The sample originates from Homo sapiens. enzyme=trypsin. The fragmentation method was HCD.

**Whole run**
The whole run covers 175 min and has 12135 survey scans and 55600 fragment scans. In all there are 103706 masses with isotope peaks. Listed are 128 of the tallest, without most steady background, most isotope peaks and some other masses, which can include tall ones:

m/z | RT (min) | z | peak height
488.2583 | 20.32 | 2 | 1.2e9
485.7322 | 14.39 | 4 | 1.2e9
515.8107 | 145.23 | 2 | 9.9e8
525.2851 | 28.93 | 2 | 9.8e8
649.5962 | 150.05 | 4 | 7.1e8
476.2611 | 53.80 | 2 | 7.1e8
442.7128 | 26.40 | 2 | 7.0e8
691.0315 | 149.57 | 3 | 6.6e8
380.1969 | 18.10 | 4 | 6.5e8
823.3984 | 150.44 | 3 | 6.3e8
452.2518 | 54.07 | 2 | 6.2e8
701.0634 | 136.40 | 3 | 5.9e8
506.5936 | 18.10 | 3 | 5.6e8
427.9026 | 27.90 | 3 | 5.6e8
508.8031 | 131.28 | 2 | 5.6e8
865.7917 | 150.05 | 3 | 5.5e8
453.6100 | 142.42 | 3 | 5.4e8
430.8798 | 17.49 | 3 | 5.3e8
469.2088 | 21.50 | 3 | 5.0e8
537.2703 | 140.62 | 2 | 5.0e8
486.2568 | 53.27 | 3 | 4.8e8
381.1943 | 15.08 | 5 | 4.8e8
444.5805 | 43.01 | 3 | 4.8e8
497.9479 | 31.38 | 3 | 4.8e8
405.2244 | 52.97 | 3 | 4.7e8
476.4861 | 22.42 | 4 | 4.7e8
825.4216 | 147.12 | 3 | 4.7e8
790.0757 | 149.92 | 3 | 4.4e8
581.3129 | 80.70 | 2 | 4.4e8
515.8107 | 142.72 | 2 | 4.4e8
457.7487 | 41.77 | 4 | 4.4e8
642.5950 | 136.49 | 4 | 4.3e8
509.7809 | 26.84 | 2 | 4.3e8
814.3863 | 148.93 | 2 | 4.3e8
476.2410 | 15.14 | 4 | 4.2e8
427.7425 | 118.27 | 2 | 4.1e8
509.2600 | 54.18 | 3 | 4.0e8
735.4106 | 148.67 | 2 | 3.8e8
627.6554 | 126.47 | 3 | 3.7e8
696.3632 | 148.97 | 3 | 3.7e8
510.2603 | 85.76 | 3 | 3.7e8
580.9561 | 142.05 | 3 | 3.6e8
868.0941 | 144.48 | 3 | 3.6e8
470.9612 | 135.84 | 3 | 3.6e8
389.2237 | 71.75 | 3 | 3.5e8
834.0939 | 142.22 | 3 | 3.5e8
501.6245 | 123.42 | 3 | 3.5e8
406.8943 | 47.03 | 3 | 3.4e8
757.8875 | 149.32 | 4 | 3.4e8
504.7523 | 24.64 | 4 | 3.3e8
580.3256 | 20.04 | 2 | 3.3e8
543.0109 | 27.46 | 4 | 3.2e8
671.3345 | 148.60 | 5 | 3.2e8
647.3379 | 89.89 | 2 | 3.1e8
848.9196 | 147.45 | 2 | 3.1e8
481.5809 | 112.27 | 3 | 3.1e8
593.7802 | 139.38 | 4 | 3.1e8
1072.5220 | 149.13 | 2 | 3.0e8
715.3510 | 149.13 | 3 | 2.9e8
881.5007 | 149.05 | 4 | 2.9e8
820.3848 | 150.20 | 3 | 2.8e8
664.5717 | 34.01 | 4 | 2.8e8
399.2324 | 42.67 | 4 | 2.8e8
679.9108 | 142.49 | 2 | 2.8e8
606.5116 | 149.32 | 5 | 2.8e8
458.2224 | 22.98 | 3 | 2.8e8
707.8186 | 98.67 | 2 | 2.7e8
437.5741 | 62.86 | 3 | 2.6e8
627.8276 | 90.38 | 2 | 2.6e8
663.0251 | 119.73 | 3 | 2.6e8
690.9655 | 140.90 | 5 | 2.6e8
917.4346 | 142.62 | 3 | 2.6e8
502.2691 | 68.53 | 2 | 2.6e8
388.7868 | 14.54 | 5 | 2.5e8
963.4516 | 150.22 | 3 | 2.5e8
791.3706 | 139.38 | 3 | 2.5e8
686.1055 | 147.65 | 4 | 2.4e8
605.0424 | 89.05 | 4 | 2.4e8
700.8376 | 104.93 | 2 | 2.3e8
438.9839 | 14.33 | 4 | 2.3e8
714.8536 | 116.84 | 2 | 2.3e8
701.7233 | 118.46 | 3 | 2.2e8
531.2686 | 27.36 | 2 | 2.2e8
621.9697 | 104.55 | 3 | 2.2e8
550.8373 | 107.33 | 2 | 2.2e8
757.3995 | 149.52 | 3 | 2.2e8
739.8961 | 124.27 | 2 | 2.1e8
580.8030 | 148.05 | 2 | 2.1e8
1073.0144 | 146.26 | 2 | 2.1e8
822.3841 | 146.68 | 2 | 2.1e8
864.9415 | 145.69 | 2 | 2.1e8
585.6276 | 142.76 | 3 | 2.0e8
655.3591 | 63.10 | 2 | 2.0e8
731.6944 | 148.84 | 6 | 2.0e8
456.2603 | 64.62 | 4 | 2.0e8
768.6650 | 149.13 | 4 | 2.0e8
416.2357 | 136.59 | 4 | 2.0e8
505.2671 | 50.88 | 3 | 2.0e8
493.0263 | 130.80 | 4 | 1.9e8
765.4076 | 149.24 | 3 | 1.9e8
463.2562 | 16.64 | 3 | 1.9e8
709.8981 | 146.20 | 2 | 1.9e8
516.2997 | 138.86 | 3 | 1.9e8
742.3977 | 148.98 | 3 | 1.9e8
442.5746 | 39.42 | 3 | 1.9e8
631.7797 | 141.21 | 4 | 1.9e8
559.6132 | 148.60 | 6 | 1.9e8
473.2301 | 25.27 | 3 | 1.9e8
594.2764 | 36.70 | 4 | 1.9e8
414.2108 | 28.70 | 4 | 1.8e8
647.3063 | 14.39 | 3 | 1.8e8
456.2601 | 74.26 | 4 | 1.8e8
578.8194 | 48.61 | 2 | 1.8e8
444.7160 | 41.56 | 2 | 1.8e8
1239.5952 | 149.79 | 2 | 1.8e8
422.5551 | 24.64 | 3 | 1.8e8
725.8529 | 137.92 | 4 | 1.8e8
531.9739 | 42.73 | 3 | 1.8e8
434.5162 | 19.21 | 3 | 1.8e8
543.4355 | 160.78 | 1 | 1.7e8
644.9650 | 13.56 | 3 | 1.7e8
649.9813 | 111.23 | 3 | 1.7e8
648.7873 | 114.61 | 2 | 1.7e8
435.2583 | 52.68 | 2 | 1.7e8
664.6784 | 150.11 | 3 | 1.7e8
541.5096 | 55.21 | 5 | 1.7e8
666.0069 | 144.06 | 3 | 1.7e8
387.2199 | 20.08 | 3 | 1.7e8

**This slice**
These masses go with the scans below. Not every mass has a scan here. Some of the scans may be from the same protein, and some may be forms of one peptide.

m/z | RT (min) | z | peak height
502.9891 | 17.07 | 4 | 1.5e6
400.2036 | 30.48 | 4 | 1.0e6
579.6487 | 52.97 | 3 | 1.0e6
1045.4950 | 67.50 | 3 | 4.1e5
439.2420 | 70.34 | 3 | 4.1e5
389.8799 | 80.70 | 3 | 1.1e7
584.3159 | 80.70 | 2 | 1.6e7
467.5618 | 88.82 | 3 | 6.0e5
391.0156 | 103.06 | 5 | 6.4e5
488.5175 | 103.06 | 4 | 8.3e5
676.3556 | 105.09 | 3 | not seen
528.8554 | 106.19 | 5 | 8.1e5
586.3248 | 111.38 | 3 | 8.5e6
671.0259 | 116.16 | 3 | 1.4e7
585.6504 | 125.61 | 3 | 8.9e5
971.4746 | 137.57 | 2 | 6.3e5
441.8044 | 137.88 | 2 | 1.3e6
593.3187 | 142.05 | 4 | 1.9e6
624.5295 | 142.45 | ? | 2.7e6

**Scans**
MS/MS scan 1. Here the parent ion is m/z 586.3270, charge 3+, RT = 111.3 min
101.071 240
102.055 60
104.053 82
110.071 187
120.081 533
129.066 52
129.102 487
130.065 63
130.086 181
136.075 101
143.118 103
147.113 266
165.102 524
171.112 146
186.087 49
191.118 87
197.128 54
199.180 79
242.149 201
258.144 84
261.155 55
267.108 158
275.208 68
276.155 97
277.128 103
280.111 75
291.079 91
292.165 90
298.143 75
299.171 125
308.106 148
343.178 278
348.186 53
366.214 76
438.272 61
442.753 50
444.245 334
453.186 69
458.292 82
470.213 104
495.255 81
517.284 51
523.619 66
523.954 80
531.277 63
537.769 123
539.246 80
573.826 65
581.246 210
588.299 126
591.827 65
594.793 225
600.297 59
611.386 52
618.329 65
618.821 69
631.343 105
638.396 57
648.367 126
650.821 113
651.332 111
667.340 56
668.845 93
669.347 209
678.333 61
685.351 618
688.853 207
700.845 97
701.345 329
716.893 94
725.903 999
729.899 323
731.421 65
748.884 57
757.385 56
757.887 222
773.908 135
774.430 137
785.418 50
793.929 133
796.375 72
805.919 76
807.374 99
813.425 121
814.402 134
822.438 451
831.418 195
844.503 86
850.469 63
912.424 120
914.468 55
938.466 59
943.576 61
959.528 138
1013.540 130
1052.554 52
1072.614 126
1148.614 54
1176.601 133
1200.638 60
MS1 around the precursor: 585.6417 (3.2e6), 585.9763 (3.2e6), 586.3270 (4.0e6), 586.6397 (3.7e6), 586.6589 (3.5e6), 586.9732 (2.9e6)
Annotation:
147.113: y1 +K
276.155: y2 +E
444.245: y4 +PA
531.277: y5 +S
588.299: y6 +G
685.351: y7 +P
343.178: y7++
591.827: y11++
648.367: y12++ +I
729.899: y13++ +Y
793.929: y14++ +Q
822.438: y15++ +G
171.112: b2 +LG
299.171: b3 +Q
731.421: b6 +YIR
366.214: b6++
844.503: b7 +L
943.576: b8 +V
1072.614: b9 +E
129.102: y1-H2O
130.086: y1-NH3
258.144: y2-H2O
667.340: y7-H2O
785.418: y14-NH3++
143.118: a2
539.246: PGSPAE internal
101.071: Imm-Q
102.055: Imm-E
136.075: Imm-Y
Proposed sequence: LGQYIRLVEPGSPAEK [99%]

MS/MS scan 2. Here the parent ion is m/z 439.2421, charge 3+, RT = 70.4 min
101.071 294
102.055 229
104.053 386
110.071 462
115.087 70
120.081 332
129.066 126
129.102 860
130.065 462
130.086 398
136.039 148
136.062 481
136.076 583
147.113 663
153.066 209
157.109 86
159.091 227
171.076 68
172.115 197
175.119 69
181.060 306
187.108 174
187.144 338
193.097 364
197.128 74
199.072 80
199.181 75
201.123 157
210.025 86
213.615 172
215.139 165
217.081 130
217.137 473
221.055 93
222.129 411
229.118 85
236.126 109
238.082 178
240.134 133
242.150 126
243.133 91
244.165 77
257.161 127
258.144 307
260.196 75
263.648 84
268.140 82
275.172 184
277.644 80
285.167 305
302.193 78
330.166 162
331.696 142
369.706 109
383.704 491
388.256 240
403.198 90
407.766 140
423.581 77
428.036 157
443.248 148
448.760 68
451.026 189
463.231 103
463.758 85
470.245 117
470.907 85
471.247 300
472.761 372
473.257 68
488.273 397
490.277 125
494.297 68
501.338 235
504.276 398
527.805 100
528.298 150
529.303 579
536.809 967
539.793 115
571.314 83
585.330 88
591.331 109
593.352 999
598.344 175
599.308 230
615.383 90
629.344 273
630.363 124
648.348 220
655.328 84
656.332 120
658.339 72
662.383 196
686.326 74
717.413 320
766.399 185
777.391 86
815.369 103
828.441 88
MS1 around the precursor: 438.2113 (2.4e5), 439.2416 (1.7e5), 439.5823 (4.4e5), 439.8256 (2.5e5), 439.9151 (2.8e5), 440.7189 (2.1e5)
Annotation:
147.113: y1 +K
275.172: y2 +Q
388.256: y3 +L
501.338: y4 +L
717.413: y6 +SE
285.167: b2 +RQ
471.247: b3 +W
236.126: b3++
599.308: b4 +Q
686.326: b5 +S
815.369: b6 +E
129.102: y1-H2O
130.086: y1-NH3
257.161: y2-H2O
258.144: y2-NH3
828.441: y7-NH3
268.140: b2-NH3
443.248: a3
658.339: a5
101.071: Imm-Q
102.055: Imm-E
159.091: Imm-W
Proposed sequence: RQWQSELLQK [99%]

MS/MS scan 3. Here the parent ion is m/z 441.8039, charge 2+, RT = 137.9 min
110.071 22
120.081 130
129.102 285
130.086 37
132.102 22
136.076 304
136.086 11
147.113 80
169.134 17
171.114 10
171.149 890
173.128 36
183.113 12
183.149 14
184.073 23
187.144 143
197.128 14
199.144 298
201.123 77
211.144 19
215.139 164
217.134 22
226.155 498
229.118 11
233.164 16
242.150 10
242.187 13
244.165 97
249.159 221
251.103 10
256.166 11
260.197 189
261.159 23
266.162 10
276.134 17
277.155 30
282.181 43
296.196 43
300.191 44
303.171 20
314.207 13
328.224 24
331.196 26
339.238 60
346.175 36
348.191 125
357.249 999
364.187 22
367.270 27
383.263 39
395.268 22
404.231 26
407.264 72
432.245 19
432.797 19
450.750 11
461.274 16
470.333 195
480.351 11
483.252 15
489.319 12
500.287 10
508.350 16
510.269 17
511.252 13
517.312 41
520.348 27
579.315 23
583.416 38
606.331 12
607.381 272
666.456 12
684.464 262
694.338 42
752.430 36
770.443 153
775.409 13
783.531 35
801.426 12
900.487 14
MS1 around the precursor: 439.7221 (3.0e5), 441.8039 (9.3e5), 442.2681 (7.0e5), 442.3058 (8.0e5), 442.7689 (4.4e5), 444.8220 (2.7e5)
Annotation:
132.102: y1 +I
260.197: y2 +K
357.249: y3 +P
470.333: y4 +I
583.416: y5 +I
684.464: y6 +T
783.531: y7 +V
199.144: b2 +VV
300.191: b3 +T
242.187: y2-H2O
339.238: y3-H2O
666.456: y6-H2O
383.263: y7-H2O++
282.181: b3-H2O
395.268: b4-H2O
508.350: b5-H2O
171.149: a2
432.797: precursor-H2O++
173.128: VT-CO internal
183.113: VT-H2O internal
183.149: IP-CO internal
187.144: TI-CO internal
197.128: TI-H2O internal
201.123: VT internal
211.144: IP internal
215.139: TI internal
226.155: PK internal
296.196: VTI-H2O internal
314.207: VTI internal
328.224: TII internal
Proposed sequence: VVTIIPKI [99%]
Apparently also in the isolation window: LYSLFLK, 2+, precursor 442.27. Ions: y1 147.113, b2 277.155, b3 364.187, y3 407.264, y4 520.348, y5 607.381, y6 770.443

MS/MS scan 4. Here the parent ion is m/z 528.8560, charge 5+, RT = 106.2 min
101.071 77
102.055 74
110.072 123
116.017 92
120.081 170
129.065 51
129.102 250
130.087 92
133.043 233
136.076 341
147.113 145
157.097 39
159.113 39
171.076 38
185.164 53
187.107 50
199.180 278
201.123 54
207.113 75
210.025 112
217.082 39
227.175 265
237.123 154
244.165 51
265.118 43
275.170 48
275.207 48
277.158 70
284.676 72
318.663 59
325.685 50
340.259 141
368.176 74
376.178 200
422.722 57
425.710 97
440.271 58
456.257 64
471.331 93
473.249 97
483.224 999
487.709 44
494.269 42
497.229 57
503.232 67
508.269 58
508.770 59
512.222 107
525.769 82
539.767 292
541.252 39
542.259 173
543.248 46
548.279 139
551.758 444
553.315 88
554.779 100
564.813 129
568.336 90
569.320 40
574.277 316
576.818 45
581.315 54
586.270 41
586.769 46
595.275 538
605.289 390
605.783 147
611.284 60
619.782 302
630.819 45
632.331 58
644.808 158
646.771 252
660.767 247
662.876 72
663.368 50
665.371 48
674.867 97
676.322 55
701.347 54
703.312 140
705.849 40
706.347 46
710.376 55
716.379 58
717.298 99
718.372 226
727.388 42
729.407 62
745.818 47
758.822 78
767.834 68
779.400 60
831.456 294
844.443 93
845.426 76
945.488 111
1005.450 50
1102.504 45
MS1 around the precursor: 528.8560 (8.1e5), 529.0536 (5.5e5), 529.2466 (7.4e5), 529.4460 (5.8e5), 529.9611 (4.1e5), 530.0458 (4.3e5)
Annotation:
147.113: y1 +K
440.271: y3 +HR
569.320: y4 +E
716.379: y5 +F
845.426: y6 +E
1005.450: y7 +C(cam)
503.232: y7++
1102.504: y8 +P
551.758: y8++
368.176: y8+++
595.275: y9++ +S
644.808: y10++ +V
701.347: y11++ +L
318.663: b6++
376.178: b7++ +D
425.710: b8++ +V
483.224: b9++ +D
539.767: b10++ +L
619.782: b11++ +C(cam)
676.322: b12++ +L
129.102: y1-H2O
130.087: y1-NH3
543.248: y8-NH3++
586.270: y9-H2O++
586.769: y9-NH3++
102.055: Imm-E
110.072: Imm-H
120.081: Imm-F
133.043: Imm-C(cam)
Proposed sequence: RSASPHDVDLC(cam)LVSPC(cam)EFEHRK at M+1 [99%]

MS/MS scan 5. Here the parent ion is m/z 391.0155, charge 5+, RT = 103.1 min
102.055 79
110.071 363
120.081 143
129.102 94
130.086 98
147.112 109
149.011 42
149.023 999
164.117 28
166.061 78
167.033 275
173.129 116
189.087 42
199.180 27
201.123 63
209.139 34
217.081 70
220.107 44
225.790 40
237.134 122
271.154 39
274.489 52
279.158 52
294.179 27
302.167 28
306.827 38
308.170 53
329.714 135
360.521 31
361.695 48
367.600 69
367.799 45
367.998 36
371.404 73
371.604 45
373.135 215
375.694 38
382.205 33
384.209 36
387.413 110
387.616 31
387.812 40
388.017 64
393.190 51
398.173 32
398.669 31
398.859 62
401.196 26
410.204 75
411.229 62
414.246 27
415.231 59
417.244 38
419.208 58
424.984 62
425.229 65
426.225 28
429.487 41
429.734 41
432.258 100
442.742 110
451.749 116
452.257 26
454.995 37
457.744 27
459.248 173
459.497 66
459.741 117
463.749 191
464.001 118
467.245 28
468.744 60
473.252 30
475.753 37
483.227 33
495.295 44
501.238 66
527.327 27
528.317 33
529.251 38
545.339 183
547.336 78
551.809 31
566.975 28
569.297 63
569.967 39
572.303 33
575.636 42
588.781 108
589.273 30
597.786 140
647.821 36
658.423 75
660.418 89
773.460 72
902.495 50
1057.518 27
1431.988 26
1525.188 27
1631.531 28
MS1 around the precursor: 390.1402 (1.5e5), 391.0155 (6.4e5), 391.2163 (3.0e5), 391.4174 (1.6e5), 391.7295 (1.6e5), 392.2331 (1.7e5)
Annotation:
147.112: y1 +K
432.258: y3 +RE
545.339: y4 +I
658.423: y5 +L
329.714: y5++
773.460: y6 +D
902.495: y7 +E
451.749: y7++
551.809: y9++ +SL
572.303: y14+++
237.134: b2 +VH
425.229: b7++
468.744: b8++ +S
129.102: y1-H2O
130.086: y1-NH3
414.246: y3-H2O
415.231: y3-NH3
527.327: y4-H2O
528.317: y4-NH3
442.742: y7-H2O++
459.741: b8-H2O++
209.139: a2
387.413: precursor-H2O^5
387.616: precursor-NH3^5
102.055: Imm-E
110.071: Imm-H
120.081: Imm-F
387.812: precursor-NH3^5 13C
Proposed sequence: VHTARFHSLEDLIREK [99%]

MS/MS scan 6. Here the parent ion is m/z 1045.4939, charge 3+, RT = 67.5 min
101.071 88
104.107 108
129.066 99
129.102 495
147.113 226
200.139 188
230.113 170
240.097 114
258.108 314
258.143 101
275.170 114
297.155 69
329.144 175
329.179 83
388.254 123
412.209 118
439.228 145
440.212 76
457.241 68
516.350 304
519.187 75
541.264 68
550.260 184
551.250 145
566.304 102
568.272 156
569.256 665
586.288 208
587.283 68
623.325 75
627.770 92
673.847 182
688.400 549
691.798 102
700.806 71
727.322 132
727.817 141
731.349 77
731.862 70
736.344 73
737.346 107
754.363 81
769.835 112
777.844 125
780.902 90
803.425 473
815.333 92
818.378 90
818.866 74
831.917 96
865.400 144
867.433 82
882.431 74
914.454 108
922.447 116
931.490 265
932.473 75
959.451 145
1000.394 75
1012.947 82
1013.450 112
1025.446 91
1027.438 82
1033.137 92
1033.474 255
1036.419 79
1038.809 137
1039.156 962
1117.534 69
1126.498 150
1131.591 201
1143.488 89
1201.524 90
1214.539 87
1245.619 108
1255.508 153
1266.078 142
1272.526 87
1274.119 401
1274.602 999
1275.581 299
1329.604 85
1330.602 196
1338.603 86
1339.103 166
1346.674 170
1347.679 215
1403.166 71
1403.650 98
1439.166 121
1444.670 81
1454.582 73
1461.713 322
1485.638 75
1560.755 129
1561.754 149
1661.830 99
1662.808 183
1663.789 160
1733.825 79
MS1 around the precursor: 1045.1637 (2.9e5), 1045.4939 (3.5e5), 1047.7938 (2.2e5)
Annotation:
147.113: y1 +K
275.170: y2 +Q
388.254: y3 +L
516.350: y4 +K
688.400: y6 +GD
803.425: y7 +N(deam)
931.490: y8 +Q
1131.591: y10 +SL
566.304: y10++
1245.619: y11 +N
623.325: y11++
1346.674: y12 +T
673.847: y12++
1461.713: y13 +D
731.349: y13++
780.902: y14++ +V
1661.830: y15 +T
1274.119: y23++
1338.603: y24++ +E
258.108: b2 +QE
329.144: b3 +A
457.241: b4 +K
586.288: b5 +E
754.363: b7 +PA
882.431: b8 +Q
1143.488: b10 +C(cam)T
700.806: b12++ +EQ
129.102: y1-H2O
258.143: y2-NH3
914.454: y8-NH3
1444.670: y13-NH3
922.447: y17-NH3++
1117.534: y20-NH3++
1329.604: y24-H2O++
240.097: b2-H2O
439.228: b4-H2O
440.212: b4-NH3
568.272: b5-H2O
569.256: b5-NH3
737.346: b7-NH3
865.400: b8-NH3
1025.446: b9-NH3
1126.498: b10-NH3
1255.508: b11-NH3
627.770: b11-H2O++
691.798: b12-H2O++
727.322: b13-H2O++
727.817: b13-NH3++
777.844: b14-H2O++
1214.539: b22-NH3++
101.071: a1
230.113: a2
1038.809: precursor-H2O+++
1039.156: precursor-NH3+++
200.139: AK internal
297.155: PAQ internal
329.179: EAK internal
519.187: QC(cam)TE internal
1339.103: y24++ 13C
1347.679: y12 13C
Proposed sequence: QEAKEPAQC(cam)TEQATVDTNSLQN(deam)GDKLQK at M+2 [90%]

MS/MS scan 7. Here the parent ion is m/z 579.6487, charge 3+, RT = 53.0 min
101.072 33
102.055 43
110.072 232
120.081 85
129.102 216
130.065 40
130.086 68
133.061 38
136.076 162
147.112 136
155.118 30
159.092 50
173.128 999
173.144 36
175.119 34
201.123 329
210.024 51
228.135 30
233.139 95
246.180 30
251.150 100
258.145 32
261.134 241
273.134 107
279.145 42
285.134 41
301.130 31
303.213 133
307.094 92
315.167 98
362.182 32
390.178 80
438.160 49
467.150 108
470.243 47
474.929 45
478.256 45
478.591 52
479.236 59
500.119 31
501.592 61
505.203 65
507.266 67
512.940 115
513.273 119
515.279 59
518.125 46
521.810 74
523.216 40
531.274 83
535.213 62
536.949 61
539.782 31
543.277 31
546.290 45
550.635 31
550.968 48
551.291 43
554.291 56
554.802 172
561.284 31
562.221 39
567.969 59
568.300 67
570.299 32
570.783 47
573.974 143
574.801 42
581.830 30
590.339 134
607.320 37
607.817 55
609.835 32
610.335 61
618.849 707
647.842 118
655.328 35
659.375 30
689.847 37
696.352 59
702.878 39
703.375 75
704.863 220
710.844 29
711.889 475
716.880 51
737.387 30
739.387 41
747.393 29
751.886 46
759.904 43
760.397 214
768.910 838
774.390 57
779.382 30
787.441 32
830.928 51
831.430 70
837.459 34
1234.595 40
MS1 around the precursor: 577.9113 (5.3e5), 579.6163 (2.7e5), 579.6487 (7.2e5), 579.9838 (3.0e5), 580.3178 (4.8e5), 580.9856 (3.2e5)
Annotation:
147.112: y1 +K
303.213: y2 +R
659.375: y5 +LQD
787.441: y6 +Q
521.810: y8++ +RV
590.339: y9++ +H
618.849: y10++ +G
711.889: y11++ +W
474.929: y11+++
768.910: y12++ +N
512.940: y12+++
550.635: y13+++ +L
201.123: b2 +SL
315.167: b3 +N
539.782: b9++
129.102: y1-H2O
130.086: y1-NH3
581.830: y9-NH3++
610.335: y10-NH3++
702.878: y11-H2O++
703.375: y11-NH3++
759.904: y12-H2O++
760.397: y12-NH3++
173.128: a2
573.974: precursor-NH3+++
228.135: LN internal
273.134: NW-CO internal
301.130: NW internal
513.273: LQDR internal
101.072: Imm-Q
110.072: Imm-H
159.092: Imm-W
550.968: y13+++ 13C
Proposed sequence: SLNWGHRVQLQDRK [99%]

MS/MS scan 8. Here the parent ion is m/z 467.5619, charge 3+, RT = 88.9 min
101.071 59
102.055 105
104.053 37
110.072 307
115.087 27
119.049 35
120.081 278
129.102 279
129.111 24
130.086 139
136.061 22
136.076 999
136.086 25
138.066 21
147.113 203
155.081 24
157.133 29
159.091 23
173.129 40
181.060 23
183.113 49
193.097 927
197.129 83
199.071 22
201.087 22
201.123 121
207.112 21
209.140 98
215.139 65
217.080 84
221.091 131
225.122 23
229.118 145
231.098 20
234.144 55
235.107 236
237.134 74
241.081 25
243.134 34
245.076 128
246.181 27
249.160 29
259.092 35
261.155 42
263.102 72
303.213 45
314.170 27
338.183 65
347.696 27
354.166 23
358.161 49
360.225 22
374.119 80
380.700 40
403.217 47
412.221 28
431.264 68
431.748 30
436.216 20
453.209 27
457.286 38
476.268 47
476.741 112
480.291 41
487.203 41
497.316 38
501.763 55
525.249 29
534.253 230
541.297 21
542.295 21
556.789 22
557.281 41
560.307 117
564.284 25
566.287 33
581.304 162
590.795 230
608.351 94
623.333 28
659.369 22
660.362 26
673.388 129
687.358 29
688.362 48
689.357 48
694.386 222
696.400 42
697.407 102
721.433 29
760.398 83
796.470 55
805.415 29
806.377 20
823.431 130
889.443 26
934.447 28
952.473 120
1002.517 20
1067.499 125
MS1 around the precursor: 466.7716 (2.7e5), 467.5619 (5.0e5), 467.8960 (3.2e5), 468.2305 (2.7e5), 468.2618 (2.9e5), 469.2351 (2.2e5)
Annotation:
147.113: y1 +K
303.213: y2 +R
581.304: y4 +DY
694.386: y5 +L
347.696: y5++
823.431: y6 +E
412.221: y6++
952.473: y7 +E
476.741: y7++
1067.499: y8 +D
534.253: y8++
590.795: y9++ +L
221.091: b2 +GY
129.102: y1-H2O
130.086: y1-NH3
805.415: y6-H2O
403.217: y6-H2O++
525.249: y8-H2O++
193.097: a2
201.123: LD-CO internal
215.139: EL-CO internal
217.080: DE-CO internal
225.122: EL-H2O internal
229.118: LD internal
231.098: EE-CO internal
241.081: EE-H2O internal
243.134: EL internal
245.076: DE internal
259.092: EE internal
358.161: LDE internal
374.119: DEE internal
487.203: LDEE internal
102.055: Imm-E
136.076: Imm-Y
Proposed sequence: GYLDEELDYRK [99%]

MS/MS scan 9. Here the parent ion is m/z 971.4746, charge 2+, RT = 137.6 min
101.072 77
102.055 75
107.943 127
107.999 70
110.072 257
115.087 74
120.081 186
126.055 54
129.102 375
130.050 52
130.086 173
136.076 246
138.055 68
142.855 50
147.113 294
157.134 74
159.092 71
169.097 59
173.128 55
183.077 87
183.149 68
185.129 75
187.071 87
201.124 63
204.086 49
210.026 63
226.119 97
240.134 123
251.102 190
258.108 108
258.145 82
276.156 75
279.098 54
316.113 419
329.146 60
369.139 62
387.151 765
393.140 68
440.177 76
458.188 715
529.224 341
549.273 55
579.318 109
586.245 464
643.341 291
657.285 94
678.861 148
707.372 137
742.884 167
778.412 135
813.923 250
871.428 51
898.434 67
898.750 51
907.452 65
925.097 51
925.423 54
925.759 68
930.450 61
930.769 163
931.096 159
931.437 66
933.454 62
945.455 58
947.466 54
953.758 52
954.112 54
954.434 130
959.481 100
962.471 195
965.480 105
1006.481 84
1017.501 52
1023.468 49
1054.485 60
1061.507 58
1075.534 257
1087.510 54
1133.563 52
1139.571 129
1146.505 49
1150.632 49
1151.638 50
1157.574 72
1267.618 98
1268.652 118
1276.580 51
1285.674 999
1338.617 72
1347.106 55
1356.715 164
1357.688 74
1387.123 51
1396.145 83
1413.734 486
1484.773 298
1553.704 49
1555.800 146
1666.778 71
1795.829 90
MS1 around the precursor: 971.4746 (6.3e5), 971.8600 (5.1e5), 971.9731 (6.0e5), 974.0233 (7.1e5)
Annotation:
147.113: y1 +K
276.156: y2 +E
549.273: y4 +C(cam)L
1075.534: y8
1285.674: y10 +PL
643.341: y10++
1356.715: y11 +A
678.861: y11++
1413.734: y12 +G
707.372: y12++
1484.773: y13 +A
742.884: y13++
1555.800: y14 +A
778.412: y14++
813.923: y15++ +A
871.428: y16++ +D
130.050: b1 +(ac)-S
316.113: b3 +AD
387.151: b4 +A
458.188: b5 +A
529.224: b6 +A
586.245: b7 +G
657.285: b8 +A
1553.704: b15
1666.778: b16 +L
1795.829: b17 +E
898.434: b17++
129.102: y1-H2O
130.086: y1-NH3
258.145: y2-H2O
1268.652: y10-NH3
183.077: b2-H2O
369.139: b4-H2O
440.177: b5-H2O
102.055: a1
962.471: precursor-H2O++
169.097: AP internal
187.071: AD internal
226.119: GAP internal
258.108: ADA internal
329.146: ADAA internal
Proposed sequence: (ac)-SADAAAGAPLPRLC(cam)C(cam)LEK [99%]

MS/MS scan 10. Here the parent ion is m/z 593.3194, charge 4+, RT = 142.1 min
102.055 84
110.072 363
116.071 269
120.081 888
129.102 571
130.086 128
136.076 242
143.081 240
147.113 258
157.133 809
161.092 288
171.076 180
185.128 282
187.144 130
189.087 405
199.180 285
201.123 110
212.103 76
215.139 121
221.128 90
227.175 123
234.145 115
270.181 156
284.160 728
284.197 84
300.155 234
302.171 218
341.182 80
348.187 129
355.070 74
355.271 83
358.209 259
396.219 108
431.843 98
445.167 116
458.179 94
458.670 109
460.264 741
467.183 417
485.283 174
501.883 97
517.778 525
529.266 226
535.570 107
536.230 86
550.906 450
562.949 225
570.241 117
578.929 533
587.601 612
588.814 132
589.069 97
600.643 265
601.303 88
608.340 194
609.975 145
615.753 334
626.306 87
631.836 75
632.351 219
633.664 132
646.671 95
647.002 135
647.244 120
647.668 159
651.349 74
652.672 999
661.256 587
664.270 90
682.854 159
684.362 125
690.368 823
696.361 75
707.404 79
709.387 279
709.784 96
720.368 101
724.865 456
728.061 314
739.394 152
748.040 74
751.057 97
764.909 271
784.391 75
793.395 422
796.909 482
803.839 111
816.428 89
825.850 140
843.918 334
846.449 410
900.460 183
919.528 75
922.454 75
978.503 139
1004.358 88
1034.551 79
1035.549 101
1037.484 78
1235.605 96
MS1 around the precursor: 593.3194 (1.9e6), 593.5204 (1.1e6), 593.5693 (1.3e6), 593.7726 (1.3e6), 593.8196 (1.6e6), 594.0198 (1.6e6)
Annotation:
147.113: y1 +K
919.528: y8
460.264: y8++
1034.551: y9 +N(deam)
517.778: y9++
631.836: y11++ +LD
696.361: y12++ +E
724.865: y13++ +G
793.395: y14++ +H
529.266: y14+++
843.918: y15++ +T
562.949: y15+++
900.460: y16++ +L
600.643: y16+++
633.664: y17+++ +V
978.503: y18++ +G
652.672: y18+++
690.368: y19+++ +L
728.061: y20+++ +L
189.087: b2 +ST
302.171: b3 +L
129.102: y1-H2O
130.086: y1-NH3
485.283: y4-NH3
632.351: y5-NH3
784.391: y14-H2O++
171.076: b2-H2O
284.160: b3-H2O
161.092: a2
588.814: precursor-H2O++++
187.144: TL-CO internal
199.180: LL-CO internal
215.139: TL internal
227.175: LL internal
270.181: LGV internal
284.197: LLG internal
300.155: GEL internal
102.055: Imm-E
110.072: Imm-H
120.081: Imm-F
589.069: precursor-H2O++++ 13C
1035.549: y9 13C
Proposed sequence: STLLGVLTHGELDN(deam)GRGFARQK [99%]

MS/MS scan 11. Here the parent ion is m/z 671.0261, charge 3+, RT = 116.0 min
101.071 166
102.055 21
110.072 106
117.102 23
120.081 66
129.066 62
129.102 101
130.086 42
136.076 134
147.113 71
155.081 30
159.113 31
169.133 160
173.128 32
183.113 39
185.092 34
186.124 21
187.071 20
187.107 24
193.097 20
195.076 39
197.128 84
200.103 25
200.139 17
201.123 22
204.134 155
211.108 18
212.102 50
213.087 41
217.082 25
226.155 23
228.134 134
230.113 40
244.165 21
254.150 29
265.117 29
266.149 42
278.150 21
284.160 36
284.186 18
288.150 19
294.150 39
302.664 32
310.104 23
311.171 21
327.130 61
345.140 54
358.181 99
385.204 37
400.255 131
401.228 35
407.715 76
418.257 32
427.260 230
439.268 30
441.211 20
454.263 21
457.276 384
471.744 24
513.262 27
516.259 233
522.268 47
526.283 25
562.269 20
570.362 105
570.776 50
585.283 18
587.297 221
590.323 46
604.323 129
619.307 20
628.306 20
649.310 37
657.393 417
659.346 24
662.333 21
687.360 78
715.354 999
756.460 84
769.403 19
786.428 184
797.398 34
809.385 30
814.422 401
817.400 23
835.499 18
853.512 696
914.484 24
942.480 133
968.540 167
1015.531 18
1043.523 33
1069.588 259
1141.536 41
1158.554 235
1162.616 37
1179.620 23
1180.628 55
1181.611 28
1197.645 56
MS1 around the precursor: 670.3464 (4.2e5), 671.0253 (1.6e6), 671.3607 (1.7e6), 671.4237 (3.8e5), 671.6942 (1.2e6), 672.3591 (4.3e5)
Annotation:
147.113: y1 +K
204.134: y2 +G
400.255: y4 +PV
457.276: y5 +G
570.362: y6 +I
657.393: y7 +S
756.460: y8 +V
853.512: y9 +P
427.260: y9++
968.540: y10 +D
1069.588: y11 +T
1197.645: y12 +Q
288.150: b2 +RM
401.228: b3 +L
516.259: b4 +D
587.297: b5 +A
294.150: b5++
715.354: b6 +Q
358.181: b6++
814.422: b7 +V
407.715: b7++
942.480: b8 +Q
471.744: b8++
1043.523: b9 +T
522.268: b9++
1158.554: b10 +D
628.306: b11++ +P
129.102: y1-H2O
130.086: y1-NH3
186.124: y2-H2O
187.107: y2-NH3
835.499: y9-H2O
418.257: y9-H2O++
1180.628: y12-NH3
590.323: y12-H2O++
797.398: b7-NH3
513.262: b9-H2O++
1141.536: b10-NH3
570.776: b10-H2O++
619.307: b11-H2O++
687.360: a6
786.428: a7
914.484: a8
1015.531: a9
155.081: GP internal
169.133: PV-CO internal
173.128: SI-CO internal
183.113: SI-H2O internal
185.092: DP-CO internal
187.071: DA internal
197.128: PV internal
200.103: AQ internal
200.139: QV-CO internal
201.123: SI internal
212.102: QT-H2O internal
213.087: DP internal
217.082: TD internal
228.134: QV internal
230.113: QT internal
254.150: GPV internal
266.149: PVS-H2O internal
284.160: PVS internal
311.171: GPVG internal
327.130: QTD-H2O internal
345.140: QTD internal
454.263: PVSIG internal
101.071: Imm-Q
Proposed sequence: RMLDAQVQTDPVSIGPVGK [99%]

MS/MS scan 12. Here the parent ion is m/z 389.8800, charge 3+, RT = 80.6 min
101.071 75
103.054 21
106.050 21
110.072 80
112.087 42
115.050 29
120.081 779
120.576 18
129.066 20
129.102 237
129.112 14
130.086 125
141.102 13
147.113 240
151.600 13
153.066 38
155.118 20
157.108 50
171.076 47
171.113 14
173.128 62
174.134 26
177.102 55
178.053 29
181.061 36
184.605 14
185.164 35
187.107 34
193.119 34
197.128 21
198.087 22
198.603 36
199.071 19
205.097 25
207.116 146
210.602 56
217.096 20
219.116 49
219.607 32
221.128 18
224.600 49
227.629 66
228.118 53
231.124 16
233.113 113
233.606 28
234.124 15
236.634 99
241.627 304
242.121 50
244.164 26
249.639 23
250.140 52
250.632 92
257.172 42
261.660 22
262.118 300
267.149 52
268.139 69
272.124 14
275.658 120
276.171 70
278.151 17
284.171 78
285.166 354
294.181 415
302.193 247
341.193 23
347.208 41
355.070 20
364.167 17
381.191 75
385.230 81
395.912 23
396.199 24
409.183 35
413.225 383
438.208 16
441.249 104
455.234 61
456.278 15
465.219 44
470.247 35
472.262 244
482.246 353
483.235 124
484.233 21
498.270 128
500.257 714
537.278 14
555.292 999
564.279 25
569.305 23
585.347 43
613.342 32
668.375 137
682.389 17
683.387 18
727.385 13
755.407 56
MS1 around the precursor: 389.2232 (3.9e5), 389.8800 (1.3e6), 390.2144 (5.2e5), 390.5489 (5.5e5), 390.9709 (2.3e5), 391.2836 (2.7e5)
Annotation:
147.113: y1 +K
294.181: y2 +F
441.249: y3 +F
221.128: y3++
498.270: y4 +G
249.639: y4++
555.292: y5 +G
278.151: y5++
668.375: y6 +L
755.407: y7 +S
285.166: b2 +RQ
413.225: b3 +Q
207.116: b3++
500.257: b4 +S
250.632: b4++
613.342: b5 +L
727.385: b7 +GG
129.102: y1-H2O
130.086: y1-NH3
276.171: y2-H2O
268.139: b2-NH3
396.199: b3-NH3
198.603: b3-NH3++
482.246: b4-H2O
483.235: b4-NH3
241.627: b4-H2O++
242.121: b4-NH3++
129.112: a1
257.172: a2
385.230: a3
472.262: a4
585.347: a5
115.050: GG internal
171.113: LG internal
177.102: GF-CO internal
205.097: GF internal
262.118: GGF internal
409.183: GGFF internal
101.071: Imm-Q
112.087: Imm-R-NH3
120.081: Imm-F
Proposed sequence: RQQSLGGFFK [99%]

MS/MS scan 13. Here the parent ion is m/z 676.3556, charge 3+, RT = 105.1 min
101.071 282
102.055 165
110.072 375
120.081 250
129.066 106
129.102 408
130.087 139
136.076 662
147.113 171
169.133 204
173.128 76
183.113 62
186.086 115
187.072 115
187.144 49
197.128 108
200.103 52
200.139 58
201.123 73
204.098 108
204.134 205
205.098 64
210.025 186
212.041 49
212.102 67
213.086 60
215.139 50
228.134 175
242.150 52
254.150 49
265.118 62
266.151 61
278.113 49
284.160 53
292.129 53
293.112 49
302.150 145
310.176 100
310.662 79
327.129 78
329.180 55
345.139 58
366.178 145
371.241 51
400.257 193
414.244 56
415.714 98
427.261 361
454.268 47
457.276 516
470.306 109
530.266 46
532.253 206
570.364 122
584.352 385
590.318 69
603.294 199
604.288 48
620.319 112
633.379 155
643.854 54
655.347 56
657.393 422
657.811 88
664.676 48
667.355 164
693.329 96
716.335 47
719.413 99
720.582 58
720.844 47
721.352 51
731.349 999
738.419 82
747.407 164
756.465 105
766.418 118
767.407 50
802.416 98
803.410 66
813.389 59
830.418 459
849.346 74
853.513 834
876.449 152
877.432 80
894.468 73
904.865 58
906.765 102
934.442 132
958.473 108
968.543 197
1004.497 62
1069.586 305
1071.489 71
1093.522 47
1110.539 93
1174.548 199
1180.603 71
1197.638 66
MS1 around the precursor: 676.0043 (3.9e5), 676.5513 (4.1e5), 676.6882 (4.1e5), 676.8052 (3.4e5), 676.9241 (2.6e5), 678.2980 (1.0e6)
Relative to scan 11, this peptide measures about 15.99 Da heavier. Shared peaks include that scan's y6, y7, y8, y9, y9++, y10, y11 and y12. Shifted by that mass, divided by the ion's charge: scan 11's b4 to 532.253, b5 to 603.294, b5++ to 302.150, b6 to 731.349, b6++ to 366.178.
Annotation:
147.113: y1 +K
204.134: y2 +G
400.257: y4 +PV
457.276: y5 +G
570.364: y6 +I
657.393: y7 +S
756.465: y8 +V
853.513: y9 +P
427.261: y9++
968.543: y10 +D
1069.586: y11 +T
1197.638: y12 +Q
532.253: b4
603.294: b5 +A
302.150: b5++
731.349: b6 +Q
366.178: b6++
830.418: b7 +V
415.714: b7++
958.473: b8 +Q
530.266: b9++ +T
1174.548: b10 +D
129.102: y1-H2O
130.087: y1-NH3
590.318: y12-H2O++
667.355: b6-CH4SO
766.418: b7-CH4SO
813.389: b7-NH3
720.844: b13-NH3++
169.133: PV-CO internal
173.128: SI-CO internal
183.113: SI-H2O internal
187.072: DA internal
197.128: PV internal
200.103: AQ internal
200.139: QV-CO internal
201.123: SI internal
213.086: DP internal
228.134: QV internal
254.150: GPV internal
266.151: PVS-H2O internal
284.160: PVS internal
327.129: QTD-H2O internal
329.180: VQT internal
345.139: QTD internal
454.268: PVSIG internal
101.071: Imm-Q
721.352: b13-NH3++ 13C
Proposed sequence: RM(ox)LDAQVQTDPVSIGPVGK [99%]

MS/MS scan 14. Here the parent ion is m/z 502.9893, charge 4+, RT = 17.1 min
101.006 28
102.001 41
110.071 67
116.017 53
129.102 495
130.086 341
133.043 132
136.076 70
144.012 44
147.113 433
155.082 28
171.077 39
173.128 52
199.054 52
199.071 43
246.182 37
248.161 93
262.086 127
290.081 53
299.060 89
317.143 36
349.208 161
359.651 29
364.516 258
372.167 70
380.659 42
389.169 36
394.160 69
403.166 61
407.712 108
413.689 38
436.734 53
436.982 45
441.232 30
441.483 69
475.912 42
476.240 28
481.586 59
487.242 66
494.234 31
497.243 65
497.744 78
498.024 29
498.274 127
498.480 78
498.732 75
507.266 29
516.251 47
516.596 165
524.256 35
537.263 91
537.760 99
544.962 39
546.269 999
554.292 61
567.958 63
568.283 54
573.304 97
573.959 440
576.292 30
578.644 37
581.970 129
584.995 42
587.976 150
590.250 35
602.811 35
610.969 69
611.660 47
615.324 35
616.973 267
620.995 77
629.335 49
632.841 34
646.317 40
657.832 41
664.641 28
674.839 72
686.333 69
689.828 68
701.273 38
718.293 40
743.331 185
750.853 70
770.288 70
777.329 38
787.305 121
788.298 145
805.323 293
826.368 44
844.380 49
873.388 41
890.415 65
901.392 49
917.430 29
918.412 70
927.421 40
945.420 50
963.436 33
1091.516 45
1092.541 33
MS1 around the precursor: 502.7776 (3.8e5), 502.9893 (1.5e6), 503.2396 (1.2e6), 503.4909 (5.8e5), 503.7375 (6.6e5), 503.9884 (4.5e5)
Annotation:
147.113: y1 +K
248.161: y2 +T
349.208: y3 +T
497.744: y9++
546.269: y10++ +P
364.516: y10+++
602.811: y11++ +I
674.839: y13++ +GS
573.959: y17+++
616.973: y18+++ +E
290.081: b2 +C(cam)E
718.293: b7
359.651: b7++
805.323: b8 +S
403.166: b8++
918.412: b9 +I
129.102: y1-H2O
130.086: y1-NH3
537.263: y10-H2O++
537.760: y10-NH3++
701.273: b7-NH3
788.298: b8-NH3
394.160: b8-H2O++
133.043: a1
262.086: a2
777.329: a8
890.415: a9
498.732: precursor-NH3++++
155.082: PG internal
Proposed sequence: C(cam)EGRSAGSIPGERSTDTTK [99%]

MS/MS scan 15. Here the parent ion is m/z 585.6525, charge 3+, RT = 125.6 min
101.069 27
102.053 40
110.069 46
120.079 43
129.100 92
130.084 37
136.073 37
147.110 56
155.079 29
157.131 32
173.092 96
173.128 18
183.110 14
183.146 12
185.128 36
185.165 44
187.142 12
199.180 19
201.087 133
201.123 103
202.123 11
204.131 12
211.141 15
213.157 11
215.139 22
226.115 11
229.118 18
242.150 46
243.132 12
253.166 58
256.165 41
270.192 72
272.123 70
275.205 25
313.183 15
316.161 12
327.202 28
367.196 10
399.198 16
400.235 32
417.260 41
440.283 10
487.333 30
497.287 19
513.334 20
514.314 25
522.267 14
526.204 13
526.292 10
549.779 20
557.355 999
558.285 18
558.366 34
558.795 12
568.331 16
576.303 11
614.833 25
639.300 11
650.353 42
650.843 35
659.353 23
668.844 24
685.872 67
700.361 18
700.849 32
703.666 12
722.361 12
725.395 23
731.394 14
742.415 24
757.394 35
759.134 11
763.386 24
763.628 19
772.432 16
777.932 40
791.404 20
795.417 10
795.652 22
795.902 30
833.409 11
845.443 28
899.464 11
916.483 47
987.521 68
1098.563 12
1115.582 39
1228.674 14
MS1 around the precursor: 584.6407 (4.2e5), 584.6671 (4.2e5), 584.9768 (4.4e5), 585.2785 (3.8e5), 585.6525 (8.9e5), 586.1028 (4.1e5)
Annotation:
147.110: y1 +K
487.333: y4 +LRA
731.394: y6 +ED
845.443: y7 +N
916.483: y8 +A
987.521: y9 +A
1115.582: y10 +Q
558.285: y10++
1228.674: y11 +L
614.833: y11++
650.353: y12++ +A
685.872: y13++ +A
742.415: y14++ +L
777.932: y15++ +A
201.087: b2 +AE
272.123: b3 +A
130.084: y1-NH3
201.123: y2-NH3
899.464: y8-NH3
1098.563: y10-NH3
549.779: y10-NH3++
367.196: b4-H2O
795.902: b16-H2O++
173.092: a2
256.165: ALA internal
313.183: ALQ internal
327.202: ALAA internal
101.069: Imm-Q
102.053: Imm-E
Proposed sequence: AEALAALQAANEDLRAK [99%]

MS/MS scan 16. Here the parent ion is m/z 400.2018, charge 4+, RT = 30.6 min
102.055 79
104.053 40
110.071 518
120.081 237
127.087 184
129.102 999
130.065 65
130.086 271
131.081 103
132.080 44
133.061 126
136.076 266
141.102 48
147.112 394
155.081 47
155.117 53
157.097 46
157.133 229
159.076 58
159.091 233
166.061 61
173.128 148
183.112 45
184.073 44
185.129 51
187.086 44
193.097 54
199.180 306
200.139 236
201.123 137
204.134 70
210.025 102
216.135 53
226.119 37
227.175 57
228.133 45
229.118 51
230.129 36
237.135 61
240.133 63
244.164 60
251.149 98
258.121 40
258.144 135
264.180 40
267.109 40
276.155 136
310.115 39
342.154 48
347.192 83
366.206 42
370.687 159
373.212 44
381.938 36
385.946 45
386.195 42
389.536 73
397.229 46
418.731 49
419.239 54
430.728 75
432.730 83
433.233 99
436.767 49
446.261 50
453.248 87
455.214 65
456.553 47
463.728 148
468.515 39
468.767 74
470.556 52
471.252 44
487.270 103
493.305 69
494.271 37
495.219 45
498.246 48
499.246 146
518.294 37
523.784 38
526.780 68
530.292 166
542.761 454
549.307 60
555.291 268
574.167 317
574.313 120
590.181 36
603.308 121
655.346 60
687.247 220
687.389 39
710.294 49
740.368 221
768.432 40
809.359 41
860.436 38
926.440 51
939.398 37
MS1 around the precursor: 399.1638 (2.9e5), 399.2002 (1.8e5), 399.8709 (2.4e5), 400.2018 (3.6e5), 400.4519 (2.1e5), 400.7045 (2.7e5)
Annotation:
147.112: y1 +K
204.134: y2 +G
518.294: y5 +GEK
655.346: y6 +H
768.432: y7 +L
453.248: y8++ +H
526.780: y9++ +F
555.291: y10++ +G
385.946: y14++++
155.081: b2 +GP
129.102: y1-H2O
130.086: y1-NH3
127.087: a2
342.154: GFH internal
102.055: Imm-E
110.071: Imm-H
120.081: Imm-F
136.076: Imm-Y
386.195: y14++++ 13C
Proposed sequence: GPNGYGFHLHGEKGK [99%]

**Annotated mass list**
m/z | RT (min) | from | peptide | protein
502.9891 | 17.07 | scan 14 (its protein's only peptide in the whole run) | C(cam)EGRSAGSIPGERSTDTTK | RELA (rests on one peptide)
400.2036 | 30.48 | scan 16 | GPNGYGFHLHGEKGK | NHERF1
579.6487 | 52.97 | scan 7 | SLNWGHRVQLQDRK | TXNRD2
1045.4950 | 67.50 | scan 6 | QEAKEPAQC(cam)TEQATVDTNSLQN(deam)GDKLQK at M+2 | BCAS1
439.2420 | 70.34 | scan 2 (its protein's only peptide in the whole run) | RQWQSELLQK | KCTD8 (rests on one peptide)
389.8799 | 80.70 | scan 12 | RQQSLGGFFK | BCAS1
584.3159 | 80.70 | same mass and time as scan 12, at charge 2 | RQQSLGGFFK | BCAS1
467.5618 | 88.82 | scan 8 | GYLDEELDYRK | JAKMIP3
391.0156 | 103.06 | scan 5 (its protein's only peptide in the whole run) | VHTARFHSLEDLIREK | LRATD1 (rests on one peptide)
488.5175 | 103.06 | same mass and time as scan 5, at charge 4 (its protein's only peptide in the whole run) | VHTARFHSLEDLIREK | LRATD1 (rests on one peptide)
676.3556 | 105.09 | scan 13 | RM(ox)LDAQVQTDPVSIGPVGK | BCAS1
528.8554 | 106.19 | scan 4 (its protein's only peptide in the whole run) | RSASPHDVDLC(cam)LVSPC(cam)EFEHRK at M+1 | MAP1S (rests on one peptide)
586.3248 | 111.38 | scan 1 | LGQYIRLVEPGSPAEK | NHERF1
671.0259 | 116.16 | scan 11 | RMLDAQVQTDPVSIGPVGK | BCAS1
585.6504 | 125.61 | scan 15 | AEALAALQAANEDLRAK | JAKMIP3
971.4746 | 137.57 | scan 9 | (ac)-SADAAAGAPLPRLC(cam)C(cam)LEK | NHERF1
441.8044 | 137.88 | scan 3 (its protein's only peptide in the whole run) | VVTIIPKI | ARMC10 (rests on one peptide)
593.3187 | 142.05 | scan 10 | STLLGVLTHGELDN(deam)GRGFARQK | GTPBP1
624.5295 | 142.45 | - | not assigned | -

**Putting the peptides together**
- Scans 1, 9 and 16: 3 peptides of Na(+)/H(+) exchange regulatory cofactor NHE-RF1 (NHERF1, O14745). These scans cover residues 2-50 of its 358 residues.
- Scans 6, 11, 12 and 13: 3 peptides of Breast carcinoma-amplified sequence 1 (BCAS1, O75363). These scans cover residues 517-544, 549-558 and 564-582 of its 584 residues.
- Scans 8 and 15: 2 peptides of Janus kinase and microtubule-interacting protein 3 (JAKMIP3, Q5VZ66). These scans cover residues 15-31 and 720-730 of its 844 residues.